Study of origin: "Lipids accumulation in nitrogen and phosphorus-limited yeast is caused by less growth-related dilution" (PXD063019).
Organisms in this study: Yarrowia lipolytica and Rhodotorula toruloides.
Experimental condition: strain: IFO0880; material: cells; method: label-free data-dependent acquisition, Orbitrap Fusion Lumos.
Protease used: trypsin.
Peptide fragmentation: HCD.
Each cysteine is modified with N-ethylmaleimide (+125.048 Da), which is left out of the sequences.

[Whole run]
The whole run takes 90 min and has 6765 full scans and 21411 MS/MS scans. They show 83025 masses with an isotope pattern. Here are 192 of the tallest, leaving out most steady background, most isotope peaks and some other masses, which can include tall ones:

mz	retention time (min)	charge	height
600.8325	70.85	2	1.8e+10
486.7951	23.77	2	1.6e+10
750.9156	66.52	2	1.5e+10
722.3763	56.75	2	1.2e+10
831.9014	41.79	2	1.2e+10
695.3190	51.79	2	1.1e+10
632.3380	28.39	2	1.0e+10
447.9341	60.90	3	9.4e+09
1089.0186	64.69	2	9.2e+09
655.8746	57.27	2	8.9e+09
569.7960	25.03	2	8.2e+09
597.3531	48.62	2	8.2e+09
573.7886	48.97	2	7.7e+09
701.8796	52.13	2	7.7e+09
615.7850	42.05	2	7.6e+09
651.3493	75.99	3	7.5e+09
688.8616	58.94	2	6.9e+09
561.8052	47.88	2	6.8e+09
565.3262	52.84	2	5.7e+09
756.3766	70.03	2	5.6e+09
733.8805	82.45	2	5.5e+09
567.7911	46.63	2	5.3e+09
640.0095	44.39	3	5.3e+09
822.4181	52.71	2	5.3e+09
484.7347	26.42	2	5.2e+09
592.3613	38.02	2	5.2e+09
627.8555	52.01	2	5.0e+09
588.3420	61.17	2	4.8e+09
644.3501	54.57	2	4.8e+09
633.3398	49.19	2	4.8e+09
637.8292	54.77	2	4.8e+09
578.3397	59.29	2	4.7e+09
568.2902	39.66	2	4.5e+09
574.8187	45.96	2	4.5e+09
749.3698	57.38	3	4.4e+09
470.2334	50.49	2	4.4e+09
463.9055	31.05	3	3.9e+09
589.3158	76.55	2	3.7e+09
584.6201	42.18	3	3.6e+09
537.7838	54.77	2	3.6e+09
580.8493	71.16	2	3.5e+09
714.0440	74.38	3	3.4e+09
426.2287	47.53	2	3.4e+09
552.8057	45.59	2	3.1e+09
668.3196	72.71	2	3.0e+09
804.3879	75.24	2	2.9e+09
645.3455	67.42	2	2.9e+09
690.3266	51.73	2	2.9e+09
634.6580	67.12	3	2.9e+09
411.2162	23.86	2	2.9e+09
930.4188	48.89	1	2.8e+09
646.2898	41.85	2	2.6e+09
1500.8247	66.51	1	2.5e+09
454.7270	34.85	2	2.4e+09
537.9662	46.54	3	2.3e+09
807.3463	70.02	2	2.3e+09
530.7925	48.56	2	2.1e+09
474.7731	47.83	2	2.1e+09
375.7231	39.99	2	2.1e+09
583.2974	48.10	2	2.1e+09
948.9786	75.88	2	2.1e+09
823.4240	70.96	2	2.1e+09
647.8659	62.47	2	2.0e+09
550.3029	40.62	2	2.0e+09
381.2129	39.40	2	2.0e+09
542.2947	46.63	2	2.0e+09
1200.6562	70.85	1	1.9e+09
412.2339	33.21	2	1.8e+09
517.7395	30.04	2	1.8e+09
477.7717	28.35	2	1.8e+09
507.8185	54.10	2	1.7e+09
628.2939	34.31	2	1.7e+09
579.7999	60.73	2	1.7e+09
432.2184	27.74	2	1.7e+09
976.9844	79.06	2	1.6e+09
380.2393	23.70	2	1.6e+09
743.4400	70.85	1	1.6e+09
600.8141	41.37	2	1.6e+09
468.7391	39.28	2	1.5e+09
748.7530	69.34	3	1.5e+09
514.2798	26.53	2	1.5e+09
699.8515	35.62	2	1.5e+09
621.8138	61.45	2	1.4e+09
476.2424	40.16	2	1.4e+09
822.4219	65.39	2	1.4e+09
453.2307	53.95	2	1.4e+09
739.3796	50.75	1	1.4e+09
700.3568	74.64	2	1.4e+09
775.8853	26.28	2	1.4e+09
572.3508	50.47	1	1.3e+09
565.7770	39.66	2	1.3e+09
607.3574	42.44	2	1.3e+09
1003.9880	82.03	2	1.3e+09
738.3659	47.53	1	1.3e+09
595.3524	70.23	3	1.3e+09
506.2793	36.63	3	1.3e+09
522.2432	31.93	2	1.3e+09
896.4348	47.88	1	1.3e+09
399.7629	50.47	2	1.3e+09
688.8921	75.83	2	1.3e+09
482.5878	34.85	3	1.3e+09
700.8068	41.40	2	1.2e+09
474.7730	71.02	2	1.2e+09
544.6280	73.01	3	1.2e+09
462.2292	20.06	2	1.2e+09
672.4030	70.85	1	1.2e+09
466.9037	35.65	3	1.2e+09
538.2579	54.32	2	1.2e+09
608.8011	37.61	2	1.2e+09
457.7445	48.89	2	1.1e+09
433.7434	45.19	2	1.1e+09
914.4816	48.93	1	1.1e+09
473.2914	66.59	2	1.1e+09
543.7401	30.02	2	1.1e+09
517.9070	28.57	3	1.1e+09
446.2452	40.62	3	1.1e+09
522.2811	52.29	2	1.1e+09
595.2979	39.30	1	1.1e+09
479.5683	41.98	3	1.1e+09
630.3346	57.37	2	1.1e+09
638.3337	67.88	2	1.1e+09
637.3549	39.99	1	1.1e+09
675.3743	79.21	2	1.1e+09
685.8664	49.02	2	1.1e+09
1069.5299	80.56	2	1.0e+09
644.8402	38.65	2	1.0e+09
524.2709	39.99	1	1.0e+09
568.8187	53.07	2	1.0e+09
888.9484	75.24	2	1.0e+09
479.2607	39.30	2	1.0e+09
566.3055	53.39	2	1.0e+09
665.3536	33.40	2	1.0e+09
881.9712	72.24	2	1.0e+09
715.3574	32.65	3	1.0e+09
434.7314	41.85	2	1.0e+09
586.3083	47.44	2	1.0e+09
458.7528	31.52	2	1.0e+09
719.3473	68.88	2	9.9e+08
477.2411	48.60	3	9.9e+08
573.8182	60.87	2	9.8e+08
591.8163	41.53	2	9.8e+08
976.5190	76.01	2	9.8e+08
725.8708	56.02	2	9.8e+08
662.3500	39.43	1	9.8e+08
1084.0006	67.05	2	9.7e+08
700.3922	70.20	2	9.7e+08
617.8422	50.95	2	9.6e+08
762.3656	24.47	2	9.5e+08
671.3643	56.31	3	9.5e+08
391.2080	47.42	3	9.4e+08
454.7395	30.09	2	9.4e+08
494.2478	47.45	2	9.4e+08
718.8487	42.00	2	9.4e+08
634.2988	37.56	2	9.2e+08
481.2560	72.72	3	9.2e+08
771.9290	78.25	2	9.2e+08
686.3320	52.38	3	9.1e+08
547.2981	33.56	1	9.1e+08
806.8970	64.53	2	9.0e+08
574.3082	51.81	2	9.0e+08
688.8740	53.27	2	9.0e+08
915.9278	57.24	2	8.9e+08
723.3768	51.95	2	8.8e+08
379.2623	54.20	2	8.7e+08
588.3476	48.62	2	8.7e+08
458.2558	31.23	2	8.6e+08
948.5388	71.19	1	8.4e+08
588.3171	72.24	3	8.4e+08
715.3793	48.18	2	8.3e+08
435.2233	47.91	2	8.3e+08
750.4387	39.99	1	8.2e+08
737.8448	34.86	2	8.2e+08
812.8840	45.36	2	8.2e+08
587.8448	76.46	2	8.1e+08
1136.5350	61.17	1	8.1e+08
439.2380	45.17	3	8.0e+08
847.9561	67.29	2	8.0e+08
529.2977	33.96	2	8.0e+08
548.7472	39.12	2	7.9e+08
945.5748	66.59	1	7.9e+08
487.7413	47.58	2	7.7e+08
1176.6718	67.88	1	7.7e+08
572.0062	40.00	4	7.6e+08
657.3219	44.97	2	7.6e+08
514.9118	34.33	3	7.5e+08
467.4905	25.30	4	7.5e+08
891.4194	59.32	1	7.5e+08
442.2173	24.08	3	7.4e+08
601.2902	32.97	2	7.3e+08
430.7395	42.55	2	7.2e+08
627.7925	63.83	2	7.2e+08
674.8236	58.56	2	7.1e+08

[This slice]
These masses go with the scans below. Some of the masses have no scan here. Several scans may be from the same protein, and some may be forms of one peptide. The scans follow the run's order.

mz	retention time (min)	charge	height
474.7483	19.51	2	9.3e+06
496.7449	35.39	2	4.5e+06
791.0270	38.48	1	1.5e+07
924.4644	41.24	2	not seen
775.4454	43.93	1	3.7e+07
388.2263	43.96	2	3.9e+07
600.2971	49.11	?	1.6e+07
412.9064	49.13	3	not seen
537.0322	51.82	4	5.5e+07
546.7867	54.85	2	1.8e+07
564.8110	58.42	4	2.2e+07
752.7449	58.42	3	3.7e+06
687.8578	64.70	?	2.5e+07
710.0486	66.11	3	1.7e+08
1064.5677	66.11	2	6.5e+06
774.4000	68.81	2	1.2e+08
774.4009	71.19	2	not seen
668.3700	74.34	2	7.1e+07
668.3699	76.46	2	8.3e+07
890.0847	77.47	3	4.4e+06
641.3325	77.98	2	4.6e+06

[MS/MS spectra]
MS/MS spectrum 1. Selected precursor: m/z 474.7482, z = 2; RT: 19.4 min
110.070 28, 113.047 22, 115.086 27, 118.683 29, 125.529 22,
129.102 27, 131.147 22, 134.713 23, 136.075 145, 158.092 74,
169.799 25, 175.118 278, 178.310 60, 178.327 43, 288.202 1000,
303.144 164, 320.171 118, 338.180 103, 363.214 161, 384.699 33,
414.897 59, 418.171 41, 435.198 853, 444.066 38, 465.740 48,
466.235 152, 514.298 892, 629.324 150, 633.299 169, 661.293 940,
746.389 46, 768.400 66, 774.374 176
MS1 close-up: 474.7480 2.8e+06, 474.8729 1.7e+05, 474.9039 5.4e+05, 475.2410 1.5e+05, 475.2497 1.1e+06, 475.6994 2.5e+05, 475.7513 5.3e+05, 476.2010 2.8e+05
Possible identities: {"YRDPEIR": "98%"}
Source protein: Uncharacterized protein (AAT19DRAFT_16243, A0A2T0A677)
Peak labels: 288.202 (y2); 661.293 (b5); 514.298 (y4); 435.198 (b3); 175.118 (y1); 774.374 (b6); 633.299 (a5); 303.144 (b2-NH3); 466.235 (parent-NH3++); 629.324 (y5); 136.075 (imm. Y); 320.171 (b2); 158.092 (y1-NH3); 768.400 (y6-NH3); 465.740 (parent-H2O++); 418.171 (b3-NH3); 384.699 (y6-NH3++)

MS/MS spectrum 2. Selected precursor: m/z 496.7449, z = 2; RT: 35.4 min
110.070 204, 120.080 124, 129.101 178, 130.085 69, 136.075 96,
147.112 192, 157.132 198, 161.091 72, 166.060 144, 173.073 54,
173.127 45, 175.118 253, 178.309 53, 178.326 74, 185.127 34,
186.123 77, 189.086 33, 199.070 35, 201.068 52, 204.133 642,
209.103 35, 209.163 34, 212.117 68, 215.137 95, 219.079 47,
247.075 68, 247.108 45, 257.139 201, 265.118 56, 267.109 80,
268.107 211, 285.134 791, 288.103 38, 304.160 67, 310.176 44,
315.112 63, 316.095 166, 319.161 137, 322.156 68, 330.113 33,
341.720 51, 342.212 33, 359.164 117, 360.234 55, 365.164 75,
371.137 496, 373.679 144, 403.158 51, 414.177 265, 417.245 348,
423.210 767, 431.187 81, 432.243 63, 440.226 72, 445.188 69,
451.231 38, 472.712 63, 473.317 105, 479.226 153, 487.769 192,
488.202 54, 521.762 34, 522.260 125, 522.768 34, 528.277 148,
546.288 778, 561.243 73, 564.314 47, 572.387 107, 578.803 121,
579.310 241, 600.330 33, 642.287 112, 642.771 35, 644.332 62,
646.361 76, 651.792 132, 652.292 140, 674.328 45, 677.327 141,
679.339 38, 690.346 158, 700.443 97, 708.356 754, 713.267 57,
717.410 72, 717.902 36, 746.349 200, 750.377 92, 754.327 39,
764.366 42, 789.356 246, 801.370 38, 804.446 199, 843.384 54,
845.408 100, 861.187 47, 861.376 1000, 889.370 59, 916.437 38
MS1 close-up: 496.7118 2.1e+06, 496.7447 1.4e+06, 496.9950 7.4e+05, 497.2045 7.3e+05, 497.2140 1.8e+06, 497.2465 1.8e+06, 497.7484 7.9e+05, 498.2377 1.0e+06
Possible identities: {"FHEFIDGK": "99%"}
Source protein: AMMECR1 domain containing protein (Rt10032_c09g3828, A0A511KHF8)
Peak labels: 285.134 (b2); 423.210 (y7++); 708.356 (y6); 204.133 (y2); 414.177 (b3); 789.356 (b6); 579.310 (y5); 110.070 (imm. H); 257.139 (a2); 147.112 (y1); 129.101 (y1-H2O); 690.346 (y6-H2O); 319.161 (y3); 120.080 (imm. F); 845.408 (y7); 186.123 (y2-H2O); 561.243 (b4); 130.085 (y1-NH3); 432.243 (y4); 674.328 (b5)

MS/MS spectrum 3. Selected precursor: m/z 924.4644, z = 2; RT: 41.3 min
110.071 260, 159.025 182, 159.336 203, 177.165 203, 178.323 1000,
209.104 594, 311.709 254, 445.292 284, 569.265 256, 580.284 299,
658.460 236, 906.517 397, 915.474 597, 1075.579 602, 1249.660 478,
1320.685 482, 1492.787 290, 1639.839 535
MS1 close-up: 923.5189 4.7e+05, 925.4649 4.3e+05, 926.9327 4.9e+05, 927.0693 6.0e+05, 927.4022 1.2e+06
Possible identities: {"HAFTAASSPSSSVASVSVR": "90%"}
Source protein: BY PROTMAP: gi|342320239|gb|EGU12181.1| putative Leucine repeat containing protein [Rhodotorula glutinis ATCC 204091] (FGENESH: predicted gene_11.230, A0A0K3CLQ7)
Peak labels: 1075.579 (y11); 915.474 (parent-H2O++); 209.104 (b2); 1639.839 (y17); 1320.685 (y14); 1249.660 (y13); 1492.787 (y16); 110.071 (imm. H)

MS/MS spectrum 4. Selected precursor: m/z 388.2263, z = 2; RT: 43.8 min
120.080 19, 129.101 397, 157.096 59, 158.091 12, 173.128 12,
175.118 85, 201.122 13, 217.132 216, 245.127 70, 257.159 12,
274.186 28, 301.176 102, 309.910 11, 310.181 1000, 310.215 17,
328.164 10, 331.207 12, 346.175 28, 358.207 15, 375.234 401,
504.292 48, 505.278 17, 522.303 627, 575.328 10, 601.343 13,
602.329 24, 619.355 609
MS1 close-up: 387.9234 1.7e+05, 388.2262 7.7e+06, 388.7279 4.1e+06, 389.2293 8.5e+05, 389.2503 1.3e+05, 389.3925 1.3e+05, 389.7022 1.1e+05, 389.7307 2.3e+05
Possible identities: {"GVPFTVR": "95%"}
Source protein: AMMECR1 domain containing protein (Rt10032_c09g3828, A0A511KHF8)
Peak labels: 310.181 (y5++); 522.303 (y4); 619.355 (y5); 375.234 (y3); 129.101 (a2); 217.132 (int(PF-CO)); 301.176 (y5-H2O++); 175.118 (y1); 245.127 (int(PF)); 157.096 (b2); 504.292 (y4-H2O); 346.175 (int(PFT)); 274.186 (y2); 602.329 (y5-NH3); 120.080 (imm. F); 505.278 (y4-NH3); 358.207 (y3-NH3); 201.122 (int(TV)); 173.128 (int(TV-CO)); 158.091 (y1-NH3); 257.159 (y2-NH3); 328.164 (int(PFT-H2O))

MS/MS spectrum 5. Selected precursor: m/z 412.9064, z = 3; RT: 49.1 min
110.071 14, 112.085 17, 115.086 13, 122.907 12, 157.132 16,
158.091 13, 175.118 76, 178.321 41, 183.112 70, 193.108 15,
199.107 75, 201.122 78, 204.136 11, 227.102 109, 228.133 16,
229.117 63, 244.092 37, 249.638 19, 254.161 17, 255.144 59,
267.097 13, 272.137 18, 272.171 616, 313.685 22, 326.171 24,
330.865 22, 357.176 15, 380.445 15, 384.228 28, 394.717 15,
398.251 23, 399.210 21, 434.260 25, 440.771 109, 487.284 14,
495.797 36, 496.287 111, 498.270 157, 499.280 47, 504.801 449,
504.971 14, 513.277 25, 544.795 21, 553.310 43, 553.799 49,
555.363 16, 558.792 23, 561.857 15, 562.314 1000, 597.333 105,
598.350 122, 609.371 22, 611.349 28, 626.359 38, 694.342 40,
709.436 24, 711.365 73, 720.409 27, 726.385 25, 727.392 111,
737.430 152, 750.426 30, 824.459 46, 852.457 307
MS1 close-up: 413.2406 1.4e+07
Possible identities: {"LDQIRLPEPR": "99%"}
Source protein: CTP synthase (RHTO0S_04e04390g, A0A061AP86)
Peak labels: 562.314 (y9++); 272.171 (y2); 504.801 (y8++); 498.270 (y4); 496.287 (y8-NH3++); 227.102 (int(PE)); 440.771 (y7++); 201.122 (a2); 175.118 (y1); 199.107 (int(PE-CO)); 229.117 (b2); 255.144 (y2-NH3); 553.799 (y9-NH3++); 553.310 (y9-H2O++); 626.359 (b5); 244.092 (int(DQ)); 495.797 (y8-H2O++); 750.426 (y6-NH3); 611.349 (y5); 384.228 (y6++); 513.277 (int(DQIR)); 398.251 (int(QIR)); 313.685 (b5++); 249.638 (y4++); 254.161 (y2-H2O); 112.085 (imm. R-NH3); 357.176 (b3); 158.091 (y1-NH3)

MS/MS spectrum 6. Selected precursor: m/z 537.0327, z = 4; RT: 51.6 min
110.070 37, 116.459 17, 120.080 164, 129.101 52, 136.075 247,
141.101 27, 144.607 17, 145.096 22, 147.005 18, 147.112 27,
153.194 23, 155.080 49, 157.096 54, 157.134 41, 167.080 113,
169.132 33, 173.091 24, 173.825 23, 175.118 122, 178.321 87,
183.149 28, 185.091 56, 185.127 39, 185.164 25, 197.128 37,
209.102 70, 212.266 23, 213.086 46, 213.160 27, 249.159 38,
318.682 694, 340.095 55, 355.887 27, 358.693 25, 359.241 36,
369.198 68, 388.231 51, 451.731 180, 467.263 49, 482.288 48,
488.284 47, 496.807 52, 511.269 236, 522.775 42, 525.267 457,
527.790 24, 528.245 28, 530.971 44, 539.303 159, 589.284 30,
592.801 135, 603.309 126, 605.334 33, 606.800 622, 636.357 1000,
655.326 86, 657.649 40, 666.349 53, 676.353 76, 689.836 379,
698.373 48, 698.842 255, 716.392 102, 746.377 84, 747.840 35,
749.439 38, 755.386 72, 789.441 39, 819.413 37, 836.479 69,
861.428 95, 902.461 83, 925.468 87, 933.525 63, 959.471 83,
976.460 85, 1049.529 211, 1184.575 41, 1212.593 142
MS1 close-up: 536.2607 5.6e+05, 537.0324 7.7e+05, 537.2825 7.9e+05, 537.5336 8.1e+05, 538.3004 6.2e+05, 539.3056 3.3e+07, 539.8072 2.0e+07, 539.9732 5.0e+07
Possible identities: {"AHGRPTPAGGFYPSLPGLGHR": "99%"}
Source protein: RHTO0S10e04676g1_1 (RHTO0S_10e04676g, A0A061BB19)
Peak labels: 636.357 (y6); 318.682 (y6++); 606.800 (b12++); 525.267 (b11++); 689.836 (b14-H2O++); 698.842 (b14++); 136.075 (imm. Y); 1049.529 (b11); 451.731 (b10++); 120.080 (imm. F); 539.303 (y5); 1212.593 (b12); 603.309 (b6-NH3); 175.118 (y1); 167.080 (int(PS-H2O)); 655.326 (b13++); 746.377 (b15-H2O++); 902.461 (b10); 755.386 (b15++); 209.102 (b2); 836.479 (y8); 369.198 (y3); 933.525 (y9); 185.091 (int(PS)); 157.096 (int(PS-CO)); 155.080 (int(PG)); 467.263 (y9++); 482.288 (y4); 749.439 (y7); 110.070 (imm. H)

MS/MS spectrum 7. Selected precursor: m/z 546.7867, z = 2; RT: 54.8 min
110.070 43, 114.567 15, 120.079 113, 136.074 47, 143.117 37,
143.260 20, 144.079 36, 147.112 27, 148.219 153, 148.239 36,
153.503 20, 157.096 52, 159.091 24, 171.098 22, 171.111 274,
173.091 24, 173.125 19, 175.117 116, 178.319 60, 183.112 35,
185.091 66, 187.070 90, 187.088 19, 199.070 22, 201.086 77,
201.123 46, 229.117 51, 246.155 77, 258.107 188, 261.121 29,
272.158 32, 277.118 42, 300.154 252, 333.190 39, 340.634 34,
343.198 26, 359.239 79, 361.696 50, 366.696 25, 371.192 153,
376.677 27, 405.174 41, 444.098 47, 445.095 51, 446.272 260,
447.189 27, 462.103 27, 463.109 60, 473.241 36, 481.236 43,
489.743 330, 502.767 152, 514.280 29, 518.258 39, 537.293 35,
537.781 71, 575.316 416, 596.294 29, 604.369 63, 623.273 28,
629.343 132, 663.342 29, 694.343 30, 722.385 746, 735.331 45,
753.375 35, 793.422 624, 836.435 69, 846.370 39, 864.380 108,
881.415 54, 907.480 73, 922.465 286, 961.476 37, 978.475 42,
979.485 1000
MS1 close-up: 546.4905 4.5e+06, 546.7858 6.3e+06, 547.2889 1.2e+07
Possible identities: {"IGEAFESLAR": "99%"}
Source protein: BY PROTMAP: gi|342320239|gb|EGU12181.1| putative Leucine repeat containing protein [Rhodotorula glutinis ATCC 204091] (FGENESH: predicted gene_11.230, A0A0K3CLQ7)
Peak labels: 979.485 (y9); 722.385 (y6); 793.422 (y7); 575.316 (y5); 922.465 (y8); 171.111 (b2); 446.272 (y4); 300.154 (b3); 258.107 (int(GEA)); 371.192 (b4); 175.117 (y1); 120.079 (imm. F); 187.070 (int(GE)); 359.239 (y3); 201.086 (int(EA)); 246.155 (y2); 537.781 (parent-H2O++); 361.696 (y6++); 201.123 (int(SL)); 481.236 (y9-H2O++); 277.118 (int(FE)); 405.174 (int(GEAF)); 518.258 (b5); 961.476 (y9-H2O); 143.117 (a2); 183.112 (int(SL-H2O)); 272.158 (a3); 343.198 (a4); 173.091 (int(EA-CO))

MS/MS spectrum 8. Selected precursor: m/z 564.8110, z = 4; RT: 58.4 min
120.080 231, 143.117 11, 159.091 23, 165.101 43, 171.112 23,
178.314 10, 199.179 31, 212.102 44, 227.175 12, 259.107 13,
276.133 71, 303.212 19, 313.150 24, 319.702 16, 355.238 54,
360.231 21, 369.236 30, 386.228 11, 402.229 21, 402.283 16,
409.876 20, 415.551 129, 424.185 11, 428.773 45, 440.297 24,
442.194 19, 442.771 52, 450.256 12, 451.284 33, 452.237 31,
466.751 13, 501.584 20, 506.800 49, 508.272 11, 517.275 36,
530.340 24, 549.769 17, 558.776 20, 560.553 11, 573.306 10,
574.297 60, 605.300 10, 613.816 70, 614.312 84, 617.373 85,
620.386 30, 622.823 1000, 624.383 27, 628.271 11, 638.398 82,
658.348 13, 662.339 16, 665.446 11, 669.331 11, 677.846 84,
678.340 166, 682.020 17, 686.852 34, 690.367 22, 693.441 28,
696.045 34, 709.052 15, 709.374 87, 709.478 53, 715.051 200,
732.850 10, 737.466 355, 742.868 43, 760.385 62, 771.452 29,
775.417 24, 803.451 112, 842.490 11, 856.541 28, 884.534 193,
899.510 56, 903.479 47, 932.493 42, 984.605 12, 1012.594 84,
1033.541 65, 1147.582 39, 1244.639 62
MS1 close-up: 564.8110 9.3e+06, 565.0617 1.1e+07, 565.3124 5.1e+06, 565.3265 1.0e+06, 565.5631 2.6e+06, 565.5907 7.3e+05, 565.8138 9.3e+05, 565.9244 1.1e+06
Possible identities: {"LGLRPTVFQPNTEWSQVRK": "99%"}
Source protein: CTP synthase (RHTO0S_04e04390g, A0A061AP86)
Peak labels: 622.823 (y10++); 737.466 (b7); 120.080 (imm. F); 715.051 (y18+++); 884.534 (b8); 678.340 (y11-NH3++); 415.551 (y10+++); 803.451 (y6); 617.373 (y5); 614.312 (y10-NH3++); 1012.594 (b9); 677.846 (y11-H2O++); 638.398 (b6); 276.133 (int(FQ)); 613.816 (y10-H2O++); 1033.541 (y8); 1244.639 (y10); 760.385 (y12++); 574.297 (y9++); 442.771 (b8++); 506.800 (b9++); 212.102 (int(PN)); 932.493 (y7); 1147.582 (y9); 517.275 (y8++); 686.852 (y11++); 696.045 (y17+++); 369.236 (b7++); 620.386 (b6-H2O); 856.541 (a8); 313.150 (int(PNT)); 530.340 (y4); 440.297 (b4); 171.112 (b2); 159.091 (imm. W); 402.229 (y6++); 360.231 (b7-H2O++); 303.212 (y2); 442.194 (int(PNTE)); 319.702 (b6++); 402.283 (y3); 466.751 (y7++); 658.348 (y16+++); 143.117 (a2); 560.553 (parent-NH3++++); 628.271 (int(PNTEW)); 508.272 (y8-H2O++); 573.306 (int(PTVFQ))

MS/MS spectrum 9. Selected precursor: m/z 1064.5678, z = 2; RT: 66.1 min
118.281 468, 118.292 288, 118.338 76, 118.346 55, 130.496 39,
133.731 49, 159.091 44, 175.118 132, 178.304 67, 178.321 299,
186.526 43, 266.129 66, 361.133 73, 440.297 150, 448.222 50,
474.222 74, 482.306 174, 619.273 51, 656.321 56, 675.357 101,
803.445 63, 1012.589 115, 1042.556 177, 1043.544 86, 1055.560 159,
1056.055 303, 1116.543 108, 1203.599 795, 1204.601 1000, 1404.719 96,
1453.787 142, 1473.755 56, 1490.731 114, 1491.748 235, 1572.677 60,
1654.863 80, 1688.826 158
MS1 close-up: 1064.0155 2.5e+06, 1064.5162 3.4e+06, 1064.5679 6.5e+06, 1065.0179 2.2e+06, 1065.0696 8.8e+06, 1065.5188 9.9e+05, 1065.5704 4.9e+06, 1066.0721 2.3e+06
Relative to scan 8, this peptide measures about 128.09 Da lighter. Shared peaks include scan 8's b4 and b9. Shifted by that mass: scan 8's y2 to 175.118 (y1 here), y6 to 675.357 (y5 here), y10 to 1116.543 (y9 here).
Possible identities: {"LGLRPTVFQPNTEWSQVR": "90%"}
Source protein: CTP synthase (RHTO0S_04e04390g, A0A061AP86)
Peak labels: 1056.055 (parent-NH3++); 1055.560 (parent-H2O++); 1688.826 (y14); 440.297 (b4); 1453.787 (b13); 175.118 (y1); 1012.589 (b9); 1490.731 (y12); 1116.543 (y9); 675.357 (y5); 159.091 (imm. W)

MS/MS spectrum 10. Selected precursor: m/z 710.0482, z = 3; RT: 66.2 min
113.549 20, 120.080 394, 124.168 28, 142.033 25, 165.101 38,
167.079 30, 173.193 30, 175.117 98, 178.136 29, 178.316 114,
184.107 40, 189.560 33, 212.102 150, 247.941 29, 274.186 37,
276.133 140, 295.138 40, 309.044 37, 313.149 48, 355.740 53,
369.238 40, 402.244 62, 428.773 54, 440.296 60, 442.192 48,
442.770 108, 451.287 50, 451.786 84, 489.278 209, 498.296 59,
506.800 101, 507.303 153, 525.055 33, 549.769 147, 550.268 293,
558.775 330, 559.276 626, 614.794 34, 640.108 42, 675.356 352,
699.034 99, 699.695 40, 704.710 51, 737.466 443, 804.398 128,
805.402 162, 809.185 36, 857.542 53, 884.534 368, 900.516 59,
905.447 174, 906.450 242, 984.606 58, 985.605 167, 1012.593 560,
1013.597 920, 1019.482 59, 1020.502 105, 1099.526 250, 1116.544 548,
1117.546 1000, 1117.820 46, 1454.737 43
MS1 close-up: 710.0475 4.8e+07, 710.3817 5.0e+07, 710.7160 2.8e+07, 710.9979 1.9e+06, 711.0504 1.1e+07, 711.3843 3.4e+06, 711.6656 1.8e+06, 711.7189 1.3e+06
The same neutral mass as scan 9, in a different charge state and at about the same time. Recurring here: that scan's b4, b9, y1, y5 and y9.
Possible identities: {"LGLRPTVFQPNTEWSQVR": "99%"}
Source protein: CTP synthase (RHTO0S_04e04390g, A0A061AP86)
Peak labels: 1012.593 (b9); 1116.544 (y9); 737.466 (b7); 120.080 (imm. F); 884.534 (b8); 675.356 (y5); 558.775 (y9++); 489.278 (y4); 905.447 (y7); 212.102 (int(PN)); 549.769 (y9-H2O++); 276.133 (int(FQ)); 804.398 (y6); 442.770 (b8++); 506.800 (b9++); 175.117 (y1); 402.244 (y3); 440.296 (b4); 1019.482 (y8); 313.149 (int(PNT)); 442.192 (int(PNTE)); 184.107 (int(PN-CO)); 369.238 (b7++); 295.138 (int(PNT-H2O)); 274.186 (y2)

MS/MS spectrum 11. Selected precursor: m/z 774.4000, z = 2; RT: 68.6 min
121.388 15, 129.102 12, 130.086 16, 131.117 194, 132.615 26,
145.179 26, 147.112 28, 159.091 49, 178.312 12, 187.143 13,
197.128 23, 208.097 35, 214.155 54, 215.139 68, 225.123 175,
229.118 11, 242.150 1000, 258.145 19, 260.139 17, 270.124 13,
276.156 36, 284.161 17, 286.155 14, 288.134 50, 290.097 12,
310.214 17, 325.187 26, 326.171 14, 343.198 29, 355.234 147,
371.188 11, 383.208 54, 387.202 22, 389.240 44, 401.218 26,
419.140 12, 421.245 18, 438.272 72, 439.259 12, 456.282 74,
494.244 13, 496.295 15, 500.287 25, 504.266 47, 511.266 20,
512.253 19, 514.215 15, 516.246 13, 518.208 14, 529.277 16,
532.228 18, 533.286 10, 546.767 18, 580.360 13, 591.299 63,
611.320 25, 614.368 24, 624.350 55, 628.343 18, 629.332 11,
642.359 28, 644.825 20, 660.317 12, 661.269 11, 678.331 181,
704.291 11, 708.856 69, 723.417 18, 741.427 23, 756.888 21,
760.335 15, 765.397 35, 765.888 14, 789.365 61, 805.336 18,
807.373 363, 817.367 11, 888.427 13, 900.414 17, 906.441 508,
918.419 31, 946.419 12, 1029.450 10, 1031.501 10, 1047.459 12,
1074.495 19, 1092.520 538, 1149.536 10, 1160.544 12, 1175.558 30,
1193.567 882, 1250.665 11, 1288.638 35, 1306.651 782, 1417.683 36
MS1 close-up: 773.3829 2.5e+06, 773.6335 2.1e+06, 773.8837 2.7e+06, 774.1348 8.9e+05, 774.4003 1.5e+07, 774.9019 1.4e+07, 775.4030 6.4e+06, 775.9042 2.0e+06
Possible identities: {"LQITWVESSDLEK": "99%"}
Source protein: CTP synthase (RHTO0S_04e04390g, A0A061AP86)
Peak labels: 242.150 (b2); 1193.567 (y10); 1306.651 (y11); 1092.520 (y9); 906.441 (y8); 807.373 (y7); 678.331 (y6); 225.123 (b2-NH3); 355.234 (b3); 456.282 (b4); 438.272 (b4-H2O); 708.856 (y12-H2O++); 215.139 (int(IT)); 591.299 (y5); 789.365 (y7-H2O); 624.350 (b5-H2O); 383.208 (int(ITW-H2O)); 214.155 (a2); 288.134 (int(TW)); 159.091 (imm. W); 504.266 (y4); 389.240 (y3); 1417.683 (y12-NH3); 276.156 (y2); 1288.638 (y11-H2O); 765.397 (parent-H2O++); 1175.558 (y10-H2O); 343.198 (int(QIT)); 642.359 (b5); 147.112 (y1); 325.187 (int(QIT-H2O)); 401.218 (int(ITW)); 500.287 (int(ITWV)); 614.368 (a5); 197.128 (int(IT-H2O)); 741.427 (b6); 387.202 (int(TWV)); 644.825 (y11-H2O++); 258.145 (y2-H2O); 546.767 (y9++); 723.417 (b6-H2O); 260.139 (int(TW-CO)); 130.086 (y1-NH3); 529.277 (int(QITW)); 286.155 (int(WV)); 765.888 (parent-NH3++); 187.143 (int(IT-CO)); 516.246 (int(TWVE)); 270.124 (int(TW-H2O)); 888.427 (y8-H2O); 290.097 (int(SSD)); 660.317 (y6-H2O); 439.259 (b4-NH3); 129.102 (y1-H2O); 419.140 (int(ESSD)); 229.118 (int(VE))

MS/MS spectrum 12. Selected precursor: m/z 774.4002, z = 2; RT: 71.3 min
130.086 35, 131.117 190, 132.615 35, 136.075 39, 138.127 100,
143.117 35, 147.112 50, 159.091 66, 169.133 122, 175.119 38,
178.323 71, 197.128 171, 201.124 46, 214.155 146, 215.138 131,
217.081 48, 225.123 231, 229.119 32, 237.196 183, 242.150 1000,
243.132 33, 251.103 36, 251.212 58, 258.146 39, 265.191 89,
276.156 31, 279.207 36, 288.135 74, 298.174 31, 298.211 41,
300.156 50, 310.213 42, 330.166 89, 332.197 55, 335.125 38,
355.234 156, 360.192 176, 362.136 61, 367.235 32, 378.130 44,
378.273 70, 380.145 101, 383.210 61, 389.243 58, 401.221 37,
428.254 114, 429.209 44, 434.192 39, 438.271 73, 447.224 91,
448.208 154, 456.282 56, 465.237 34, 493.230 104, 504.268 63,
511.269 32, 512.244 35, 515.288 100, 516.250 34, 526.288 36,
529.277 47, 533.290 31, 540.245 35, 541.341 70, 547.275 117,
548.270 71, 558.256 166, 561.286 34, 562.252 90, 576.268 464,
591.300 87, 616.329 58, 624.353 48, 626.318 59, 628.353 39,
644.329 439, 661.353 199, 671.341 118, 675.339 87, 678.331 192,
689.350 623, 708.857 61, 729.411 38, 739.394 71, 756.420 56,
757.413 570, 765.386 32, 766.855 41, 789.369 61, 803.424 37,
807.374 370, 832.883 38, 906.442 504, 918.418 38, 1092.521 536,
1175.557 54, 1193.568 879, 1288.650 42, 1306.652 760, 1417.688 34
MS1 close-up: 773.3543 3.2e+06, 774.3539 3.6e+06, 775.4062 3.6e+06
The same precursor as scan 11, but 3 min later. Recurring here: scan 11's y4, y5, y6, y7, y8, y9, y10 and y11.
Possible identities: {"LQITWVESSDLEK": "99%"}
Source protein: CTP synthase (RHTO0S_04e04390g, A0A061AP86)
Peak labels: 242.150 (b2); 1193.568 (y10); 1306.652 (y11); 1092.521 (y9); 906.442 (y8); 807.374 (y7); 225.123 (b2-NH3); 678.331 (y6); 197.128 (int(IT-H2O)); 355.234 (b3); 214.155 (a2); 215.138 (int(IT)); 591.300 (y5); 288.135 (int(TW)); 438.271 (b4-H2O); 159.091 (imm. W); 504.268 (y4); 383.210 (int(ITW-H2O)); 708.857 (y12-H2O++); 789.369 (y7-H2O); 389.243 (y3); 456.282 (b4); 1175.557 (y10-H2O); 147.112 (y1); 217.081 (int(ES)); 624.353 (b5-H2O); 529.277 (int(QITW)); 201.124 (int(VE-CO)); 1288.650 (y11-H2O); 258.146 (y2-H2O); 401.221 (int(ITW)); 130.086 (y1-NH3); 1417.688 (y12-NH3); 229.119 (int(VE)); 276.156 (y2)

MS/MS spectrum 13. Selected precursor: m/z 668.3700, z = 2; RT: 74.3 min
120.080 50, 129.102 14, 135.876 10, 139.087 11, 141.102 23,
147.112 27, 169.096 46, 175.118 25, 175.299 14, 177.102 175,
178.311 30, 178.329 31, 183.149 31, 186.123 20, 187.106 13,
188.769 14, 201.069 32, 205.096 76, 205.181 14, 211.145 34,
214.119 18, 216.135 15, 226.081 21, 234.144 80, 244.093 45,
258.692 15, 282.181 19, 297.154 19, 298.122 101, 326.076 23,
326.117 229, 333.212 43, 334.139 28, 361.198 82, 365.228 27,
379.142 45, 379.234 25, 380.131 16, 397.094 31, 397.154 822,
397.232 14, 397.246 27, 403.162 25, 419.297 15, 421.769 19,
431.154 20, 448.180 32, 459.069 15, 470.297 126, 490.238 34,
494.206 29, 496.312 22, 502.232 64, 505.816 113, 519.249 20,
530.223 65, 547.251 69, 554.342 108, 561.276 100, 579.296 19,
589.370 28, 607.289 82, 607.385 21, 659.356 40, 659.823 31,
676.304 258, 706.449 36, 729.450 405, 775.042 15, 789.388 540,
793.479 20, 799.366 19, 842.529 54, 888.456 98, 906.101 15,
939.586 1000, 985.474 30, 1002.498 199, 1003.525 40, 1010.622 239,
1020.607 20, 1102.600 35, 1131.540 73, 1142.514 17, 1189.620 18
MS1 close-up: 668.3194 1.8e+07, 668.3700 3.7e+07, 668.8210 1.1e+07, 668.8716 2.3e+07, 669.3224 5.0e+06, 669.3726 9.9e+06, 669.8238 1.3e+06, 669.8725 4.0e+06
Possible identities: {"CPAPLPLSVVSK": "99%"}
Source protein: CTP synthase (RHTO0S_04e04390g, A0A061AP86)
Peak labels: 939.586 (y9); 397.154 (b3); 729.450 (y7); 1010.622 (y10); 326.117 (b2); 470.297 (y9++); 505.816 (y10++); 554.342 (y11++); 298.122 (a2); 607.289 (b5); 234.144 (y2); 842.529 (y8); 169.096 (int(PA)); 379.142 (b3-H2O); 333.212 (y3); 1003.525 (b9); 1102.600 (b10); 211.145 (int(PL)); 201.069 (a1); 183.149 (int(PL-CO)); 494.206 (b4); 589.370 (int(PAPLPL)); 365.228 (y7++); 147.112 (y1); 397.246 (int(PLSV)); 379.234 (int(PAPL)); 141.102 (int(PA-CO)); 496.312 (int(PLSVV)); 607.385 (int(PLPLSV)); 282.181 (int(APL)); 579.296 (a5); 421.769 (y8++); 1189.620 (b11); 216.135 (y2-H2O); 129.102 (y1-H2O); 187.106 (int(SV))
Likely interfering peptide: GFENVLDAEWR/2 at m/z 668.32, with 175.118 (y1); 205.096 (b2); 334.139 (b3); 361.198 (y2); 448.180 (b4); 490.238 (y3); 547.251 (b5); 561.276 (y4); 676.304 (y5); 789.388 (y6); 888.456 (y7); 1002.498 (y8); 1131.540 (y9)

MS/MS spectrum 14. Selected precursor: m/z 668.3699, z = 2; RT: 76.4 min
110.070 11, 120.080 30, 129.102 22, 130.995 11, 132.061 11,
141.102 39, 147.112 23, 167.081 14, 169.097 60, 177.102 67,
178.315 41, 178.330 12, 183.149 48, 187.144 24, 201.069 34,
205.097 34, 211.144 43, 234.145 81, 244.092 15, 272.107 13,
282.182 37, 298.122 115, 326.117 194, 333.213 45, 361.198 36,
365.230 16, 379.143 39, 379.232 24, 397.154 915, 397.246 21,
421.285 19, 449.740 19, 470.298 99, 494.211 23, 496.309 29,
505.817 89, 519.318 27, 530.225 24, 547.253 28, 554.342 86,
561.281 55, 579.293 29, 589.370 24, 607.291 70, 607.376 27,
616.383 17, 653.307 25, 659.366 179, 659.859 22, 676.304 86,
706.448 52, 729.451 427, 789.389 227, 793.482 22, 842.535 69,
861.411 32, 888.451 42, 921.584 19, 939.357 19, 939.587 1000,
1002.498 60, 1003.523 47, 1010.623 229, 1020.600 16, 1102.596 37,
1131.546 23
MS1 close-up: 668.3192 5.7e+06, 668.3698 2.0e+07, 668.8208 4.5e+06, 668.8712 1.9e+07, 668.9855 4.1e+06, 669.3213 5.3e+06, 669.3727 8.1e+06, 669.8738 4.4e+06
Same precursor as scan 13, but 2 min later. Recurring here: that scan's y7, y7++, y8, y9, y9++, y10, y10++ and y11++.
Possible identities: {"CPAPLPLSVVSK": "99%"}
Source protein: CTP synthase (RHTO0S_04e04390g, A0A061AP86)
Peak labels: 939.587 (y9); 397.154 (b3); 729.451 (y7); 1010.623 (y10); 326.117 (b2); 659.366 (parent-H2O++); 298.122 (a2); 470.298 (y9++); 505.817 (y10++); 554.342 (y11++); 234.145 (y2); 607.291 (b5); 842.535 (y8); 169.097 (int(PA)); 183.149 (int(PL-CO)); 1003.523 (b9); 333.213 (y3); 211.144 (int(PL)); 141.102 (int(PA-CO)); 379.143 (b3-H2O); 1102.596 (b10); 282.182 (int(APL)); 201.069 (a1); 579.293 (a5); 519.318 (y5); 379.232 (int(PAPL)); 589.370 (int(PAPLPL)); 147.112 (y1); 494.211 (b4); 659.859 (parent-NH3++); 129.102 (y1-H2O); 397.246 (int(PLSV)); 921.584 (y9-H2O); 365.230 (y7++)
Likely interfering peptide: GFENVLDAEWR/2 at m/z 668.32, with 205.097 (b2); 361.198 (y2); 547.253 (b5); 561.281 (y4); 676.304 (y5); 789.389 (y6); 888.451 (y7); 1002.498 (y8); 1131.546 (y9)

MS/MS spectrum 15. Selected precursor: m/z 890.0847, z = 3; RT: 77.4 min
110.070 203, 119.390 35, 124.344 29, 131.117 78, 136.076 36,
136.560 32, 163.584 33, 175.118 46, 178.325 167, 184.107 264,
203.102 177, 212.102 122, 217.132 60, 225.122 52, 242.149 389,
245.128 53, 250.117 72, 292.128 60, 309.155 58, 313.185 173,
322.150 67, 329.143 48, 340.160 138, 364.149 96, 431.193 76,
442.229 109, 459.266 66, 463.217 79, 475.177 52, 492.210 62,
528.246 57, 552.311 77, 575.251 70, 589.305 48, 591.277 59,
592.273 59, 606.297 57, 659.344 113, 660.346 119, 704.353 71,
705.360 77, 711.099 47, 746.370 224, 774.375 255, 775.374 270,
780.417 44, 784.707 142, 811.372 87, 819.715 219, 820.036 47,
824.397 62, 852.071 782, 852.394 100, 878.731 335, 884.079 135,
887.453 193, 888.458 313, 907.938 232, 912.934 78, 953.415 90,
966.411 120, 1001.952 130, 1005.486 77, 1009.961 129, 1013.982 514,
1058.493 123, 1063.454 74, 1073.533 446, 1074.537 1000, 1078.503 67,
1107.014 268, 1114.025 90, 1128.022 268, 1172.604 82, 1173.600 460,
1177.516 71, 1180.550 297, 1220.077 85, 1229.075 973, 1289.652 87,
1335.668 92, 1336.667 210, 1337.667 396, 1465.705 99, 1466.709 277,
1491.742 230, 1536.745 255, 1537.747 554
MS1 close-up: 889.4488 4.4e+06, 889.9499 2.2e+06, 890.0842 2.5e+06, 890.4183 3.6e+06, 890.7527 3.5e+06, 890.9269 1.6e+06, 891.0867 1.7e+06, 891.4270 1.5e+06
Possible identities: {"NPPFGEPDWHPGSNEQVLDLVHPS": "99%"}
Source protein: Uncharacterized protein (AAT19DRAFT_16243, A0A2T0A677)
Peak labels: 1229.075 (y22++); 852.071 (y23+++); 1013.982 (y18++); 1337.667 (y12); 1180.550 (y21++); 1107.014 (y20++); 184.107 (a2); 907.938 (y16++); 1491.742 (y14); 746.370 (y14++); 819.715 (y22+++); 110.070 (imm. H); 203.102 (y2); 340.160 (y3); 884.079 (parent-H2O+++); 212.102 (b2); 1220.077 (y22-H2O++); 552.311 (y5); 431.193 (int(PFGE)); 322.150 (y3-H2O); 1078.503 (y19++); 292.128 (b3-NH3); 309.155 (b3); 528.246 (int(PPFGE)); 780.417 (y7)

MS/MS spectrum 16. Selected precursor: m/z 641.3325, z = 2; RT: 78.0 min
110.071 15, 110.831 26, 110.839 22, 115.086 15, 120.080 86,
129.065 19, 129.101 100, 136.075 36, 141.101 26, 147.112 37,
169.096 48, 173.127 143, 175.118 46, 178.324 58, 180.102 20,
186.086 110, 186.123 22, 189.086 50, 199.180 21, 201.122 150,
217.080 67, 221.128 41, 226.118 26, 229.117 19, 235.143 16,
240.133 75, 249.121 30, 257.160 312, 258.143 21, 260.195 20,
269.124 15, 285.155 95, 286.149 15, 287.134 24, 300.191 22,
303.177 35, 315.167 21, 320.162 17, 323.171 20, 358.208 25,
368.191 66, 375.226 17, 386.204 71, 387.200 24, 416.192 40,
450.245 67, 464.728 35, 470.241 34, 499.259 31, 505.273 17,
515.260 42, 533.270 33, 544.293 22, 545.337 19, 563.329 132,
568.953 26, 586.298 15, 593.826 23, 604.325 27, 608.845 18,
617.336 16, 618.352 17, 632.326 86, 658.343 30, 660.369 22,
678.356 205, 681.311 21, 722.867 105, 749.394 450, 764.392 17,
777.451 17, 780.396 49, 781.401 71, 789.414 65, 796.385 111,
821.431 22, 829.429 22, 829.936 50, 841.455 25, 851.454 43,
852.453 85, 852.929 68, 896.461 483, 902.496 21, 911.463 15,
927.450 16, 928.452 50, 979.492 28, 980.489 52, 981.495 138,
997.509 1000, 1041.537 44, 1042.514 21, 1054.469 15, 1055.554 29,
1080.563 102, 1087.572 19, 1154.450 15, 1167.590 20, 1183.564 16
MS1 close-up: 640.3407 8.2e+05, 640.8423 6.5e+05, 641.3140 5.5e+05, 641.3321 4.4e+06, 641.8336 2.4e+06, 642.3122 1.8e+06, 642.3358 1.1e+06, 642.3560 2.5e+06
Possible identities: {"AGGVTFADLFQR": "99%"}
Source protein: Tetratricopeptide repeat containing protein (AAT19DRAFT_8846, A0A2T0AID9)
Peak labels: 997.509 (y8); 896.461 (y7); 749.394 (y6); 257.160 (a4); 678.356 (y5); 201.122 (int(VT)); 173.127 (int(VT-CO)); 563.329 (y4); 186.086 (b3); 285.155 (b4); 632.326 (parent-H2O++); 120.080 (imm. F); 240.133 (int(GVT-H2O)); 386.204 (b5); 450.245 (y3); 368.191 (b5-H2O); 980.489 (y8-NH3); 175.118 (y1); 515.260 (b6-H2O); 221.128 (int(TF-CO)); 303.177 (y2); 533.270 (b6); 499.259 (y8++); 249.121 (int(TF)); 979.492 (b10); 358.208 (a5); 258.143 (int(GVT)); 315.167 (int(GGVT)); 229.117 (int(DL)); 129.065 (b2); 505.273 (a6); 320.162 (int(TFA)); 286.149 (y2-NH3); 586.298 (b7-H2O)

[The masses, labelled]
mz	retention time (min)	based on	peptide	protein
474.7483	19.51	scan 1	YRDPEIR	Uncharacterized protein (A0A2T0A677)
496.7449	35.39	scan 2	FHEFIDGK	AMMECR1 domain containing protein (A0A511KHF8)
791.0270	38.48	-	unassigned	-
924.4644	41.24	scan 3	HAFTAASSPSSSVASVSVR	BY PROTMAP: gi|342320239|gb|EGU12181.1| putative Leucine repeat containing protein [Rhodotorula glutinis ATCC 204091] (A0A0K3CLQ7)
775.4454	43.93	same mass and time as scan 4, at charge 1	GVPFTVR	AMMECR1 domain containing protein (A0A511KHF8)
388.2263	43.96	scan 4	GVPFTVR	AMMECR1 domain containing protein (A0A511KHF8)
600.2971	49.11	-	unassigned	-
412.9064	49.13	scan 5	LDQIRLPEPR	CTP synthase (A0A061AP86)
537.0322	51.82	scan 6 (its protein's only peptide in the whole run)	AHGRPTPAGGFYPSLPGLGHR	RHTO0S10e04676g1_1 (A0A061BB19) (rests on one peptide)
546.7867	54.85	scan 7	IGEAFESLAR	BY PROTMAP: gi|342320239|gb|EGU12181.1| putative Leucine repeat containing protein [Rhodotorula glutinis ATCC 204091] (A0A0K3CLQ7)
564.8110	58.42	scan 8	LGLRPTVFQPNTEWSQVRK	CTP synthase (A0A061AP86)
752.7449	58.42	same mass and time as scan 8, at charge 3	LGLRPTVFQPNTEWSQVRK	CTP synthase (A0A061AP86)
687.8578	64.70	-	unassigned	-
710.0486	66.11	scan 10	LGLRPTVFQPNTEWSQVR	CTP synthase (A0A061AP86)
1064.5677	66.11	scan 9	LGLRPTVFQPNTEWSQVR	CTP synthase (A0A061AP86)
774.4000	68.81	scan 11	LQITWVESSDLEK	CTP synthase (A0A061AP86)
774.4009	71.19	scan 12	LQITWVESSDLEK	CTP synthase (A0A061AP86)
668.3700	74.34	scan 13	CPAPLPLSVVSK	CTP synthase (A0A061AP86)
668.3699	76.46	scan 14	CPAPLPLSVVSK	CTP synthase (A0A061AP86)
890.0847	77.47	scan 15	NPPFGEPDWHPGSNEQVLDLVHPS	Uncharacterized protein (A0A2T0A677)
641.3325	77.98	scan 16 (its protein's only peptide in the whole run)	AGGVTFADLFQR	Tetratricopeptide repeat containing protein (A0A2T0AID9) (rests on one peptide)

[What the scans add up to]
- Scans 1 and 15: 2 peptides of Uncharacterized protein (AAT19DRAFT_16243, A0A2T0A677). These scans cover residues 70-76 and 175-198 of its 580 residues.
- Scans 2 and 4: 2 peptides of AMMECR1 domain containing protein (Rt10032_c09g3828, A0A511KHF8). These scans cover residues 278-285 and 378-384 of its 470 residues.
- Scans 3 and 7: 2 peptides of BY PROTMAP: gi|342320239|gb|EGU12181.1| putative Leucine repeat containing protein [Rhodotorula glutinis ATCC 204091] (FGENESH: predicted gene_11.230, A0A0K3CLQ7). These scans cover residues 172-190 and 1365-1374 of its 1917 residues.
- Scans 5, 8, 9, 10, 11, 12, 13 and 14: 5 peptides of CTP synthase (RHTO0S_04e04390g, A0A061AP86). These scans cover residues 216-227, 270-279, 337-349 and 455-473 of its 600 residues.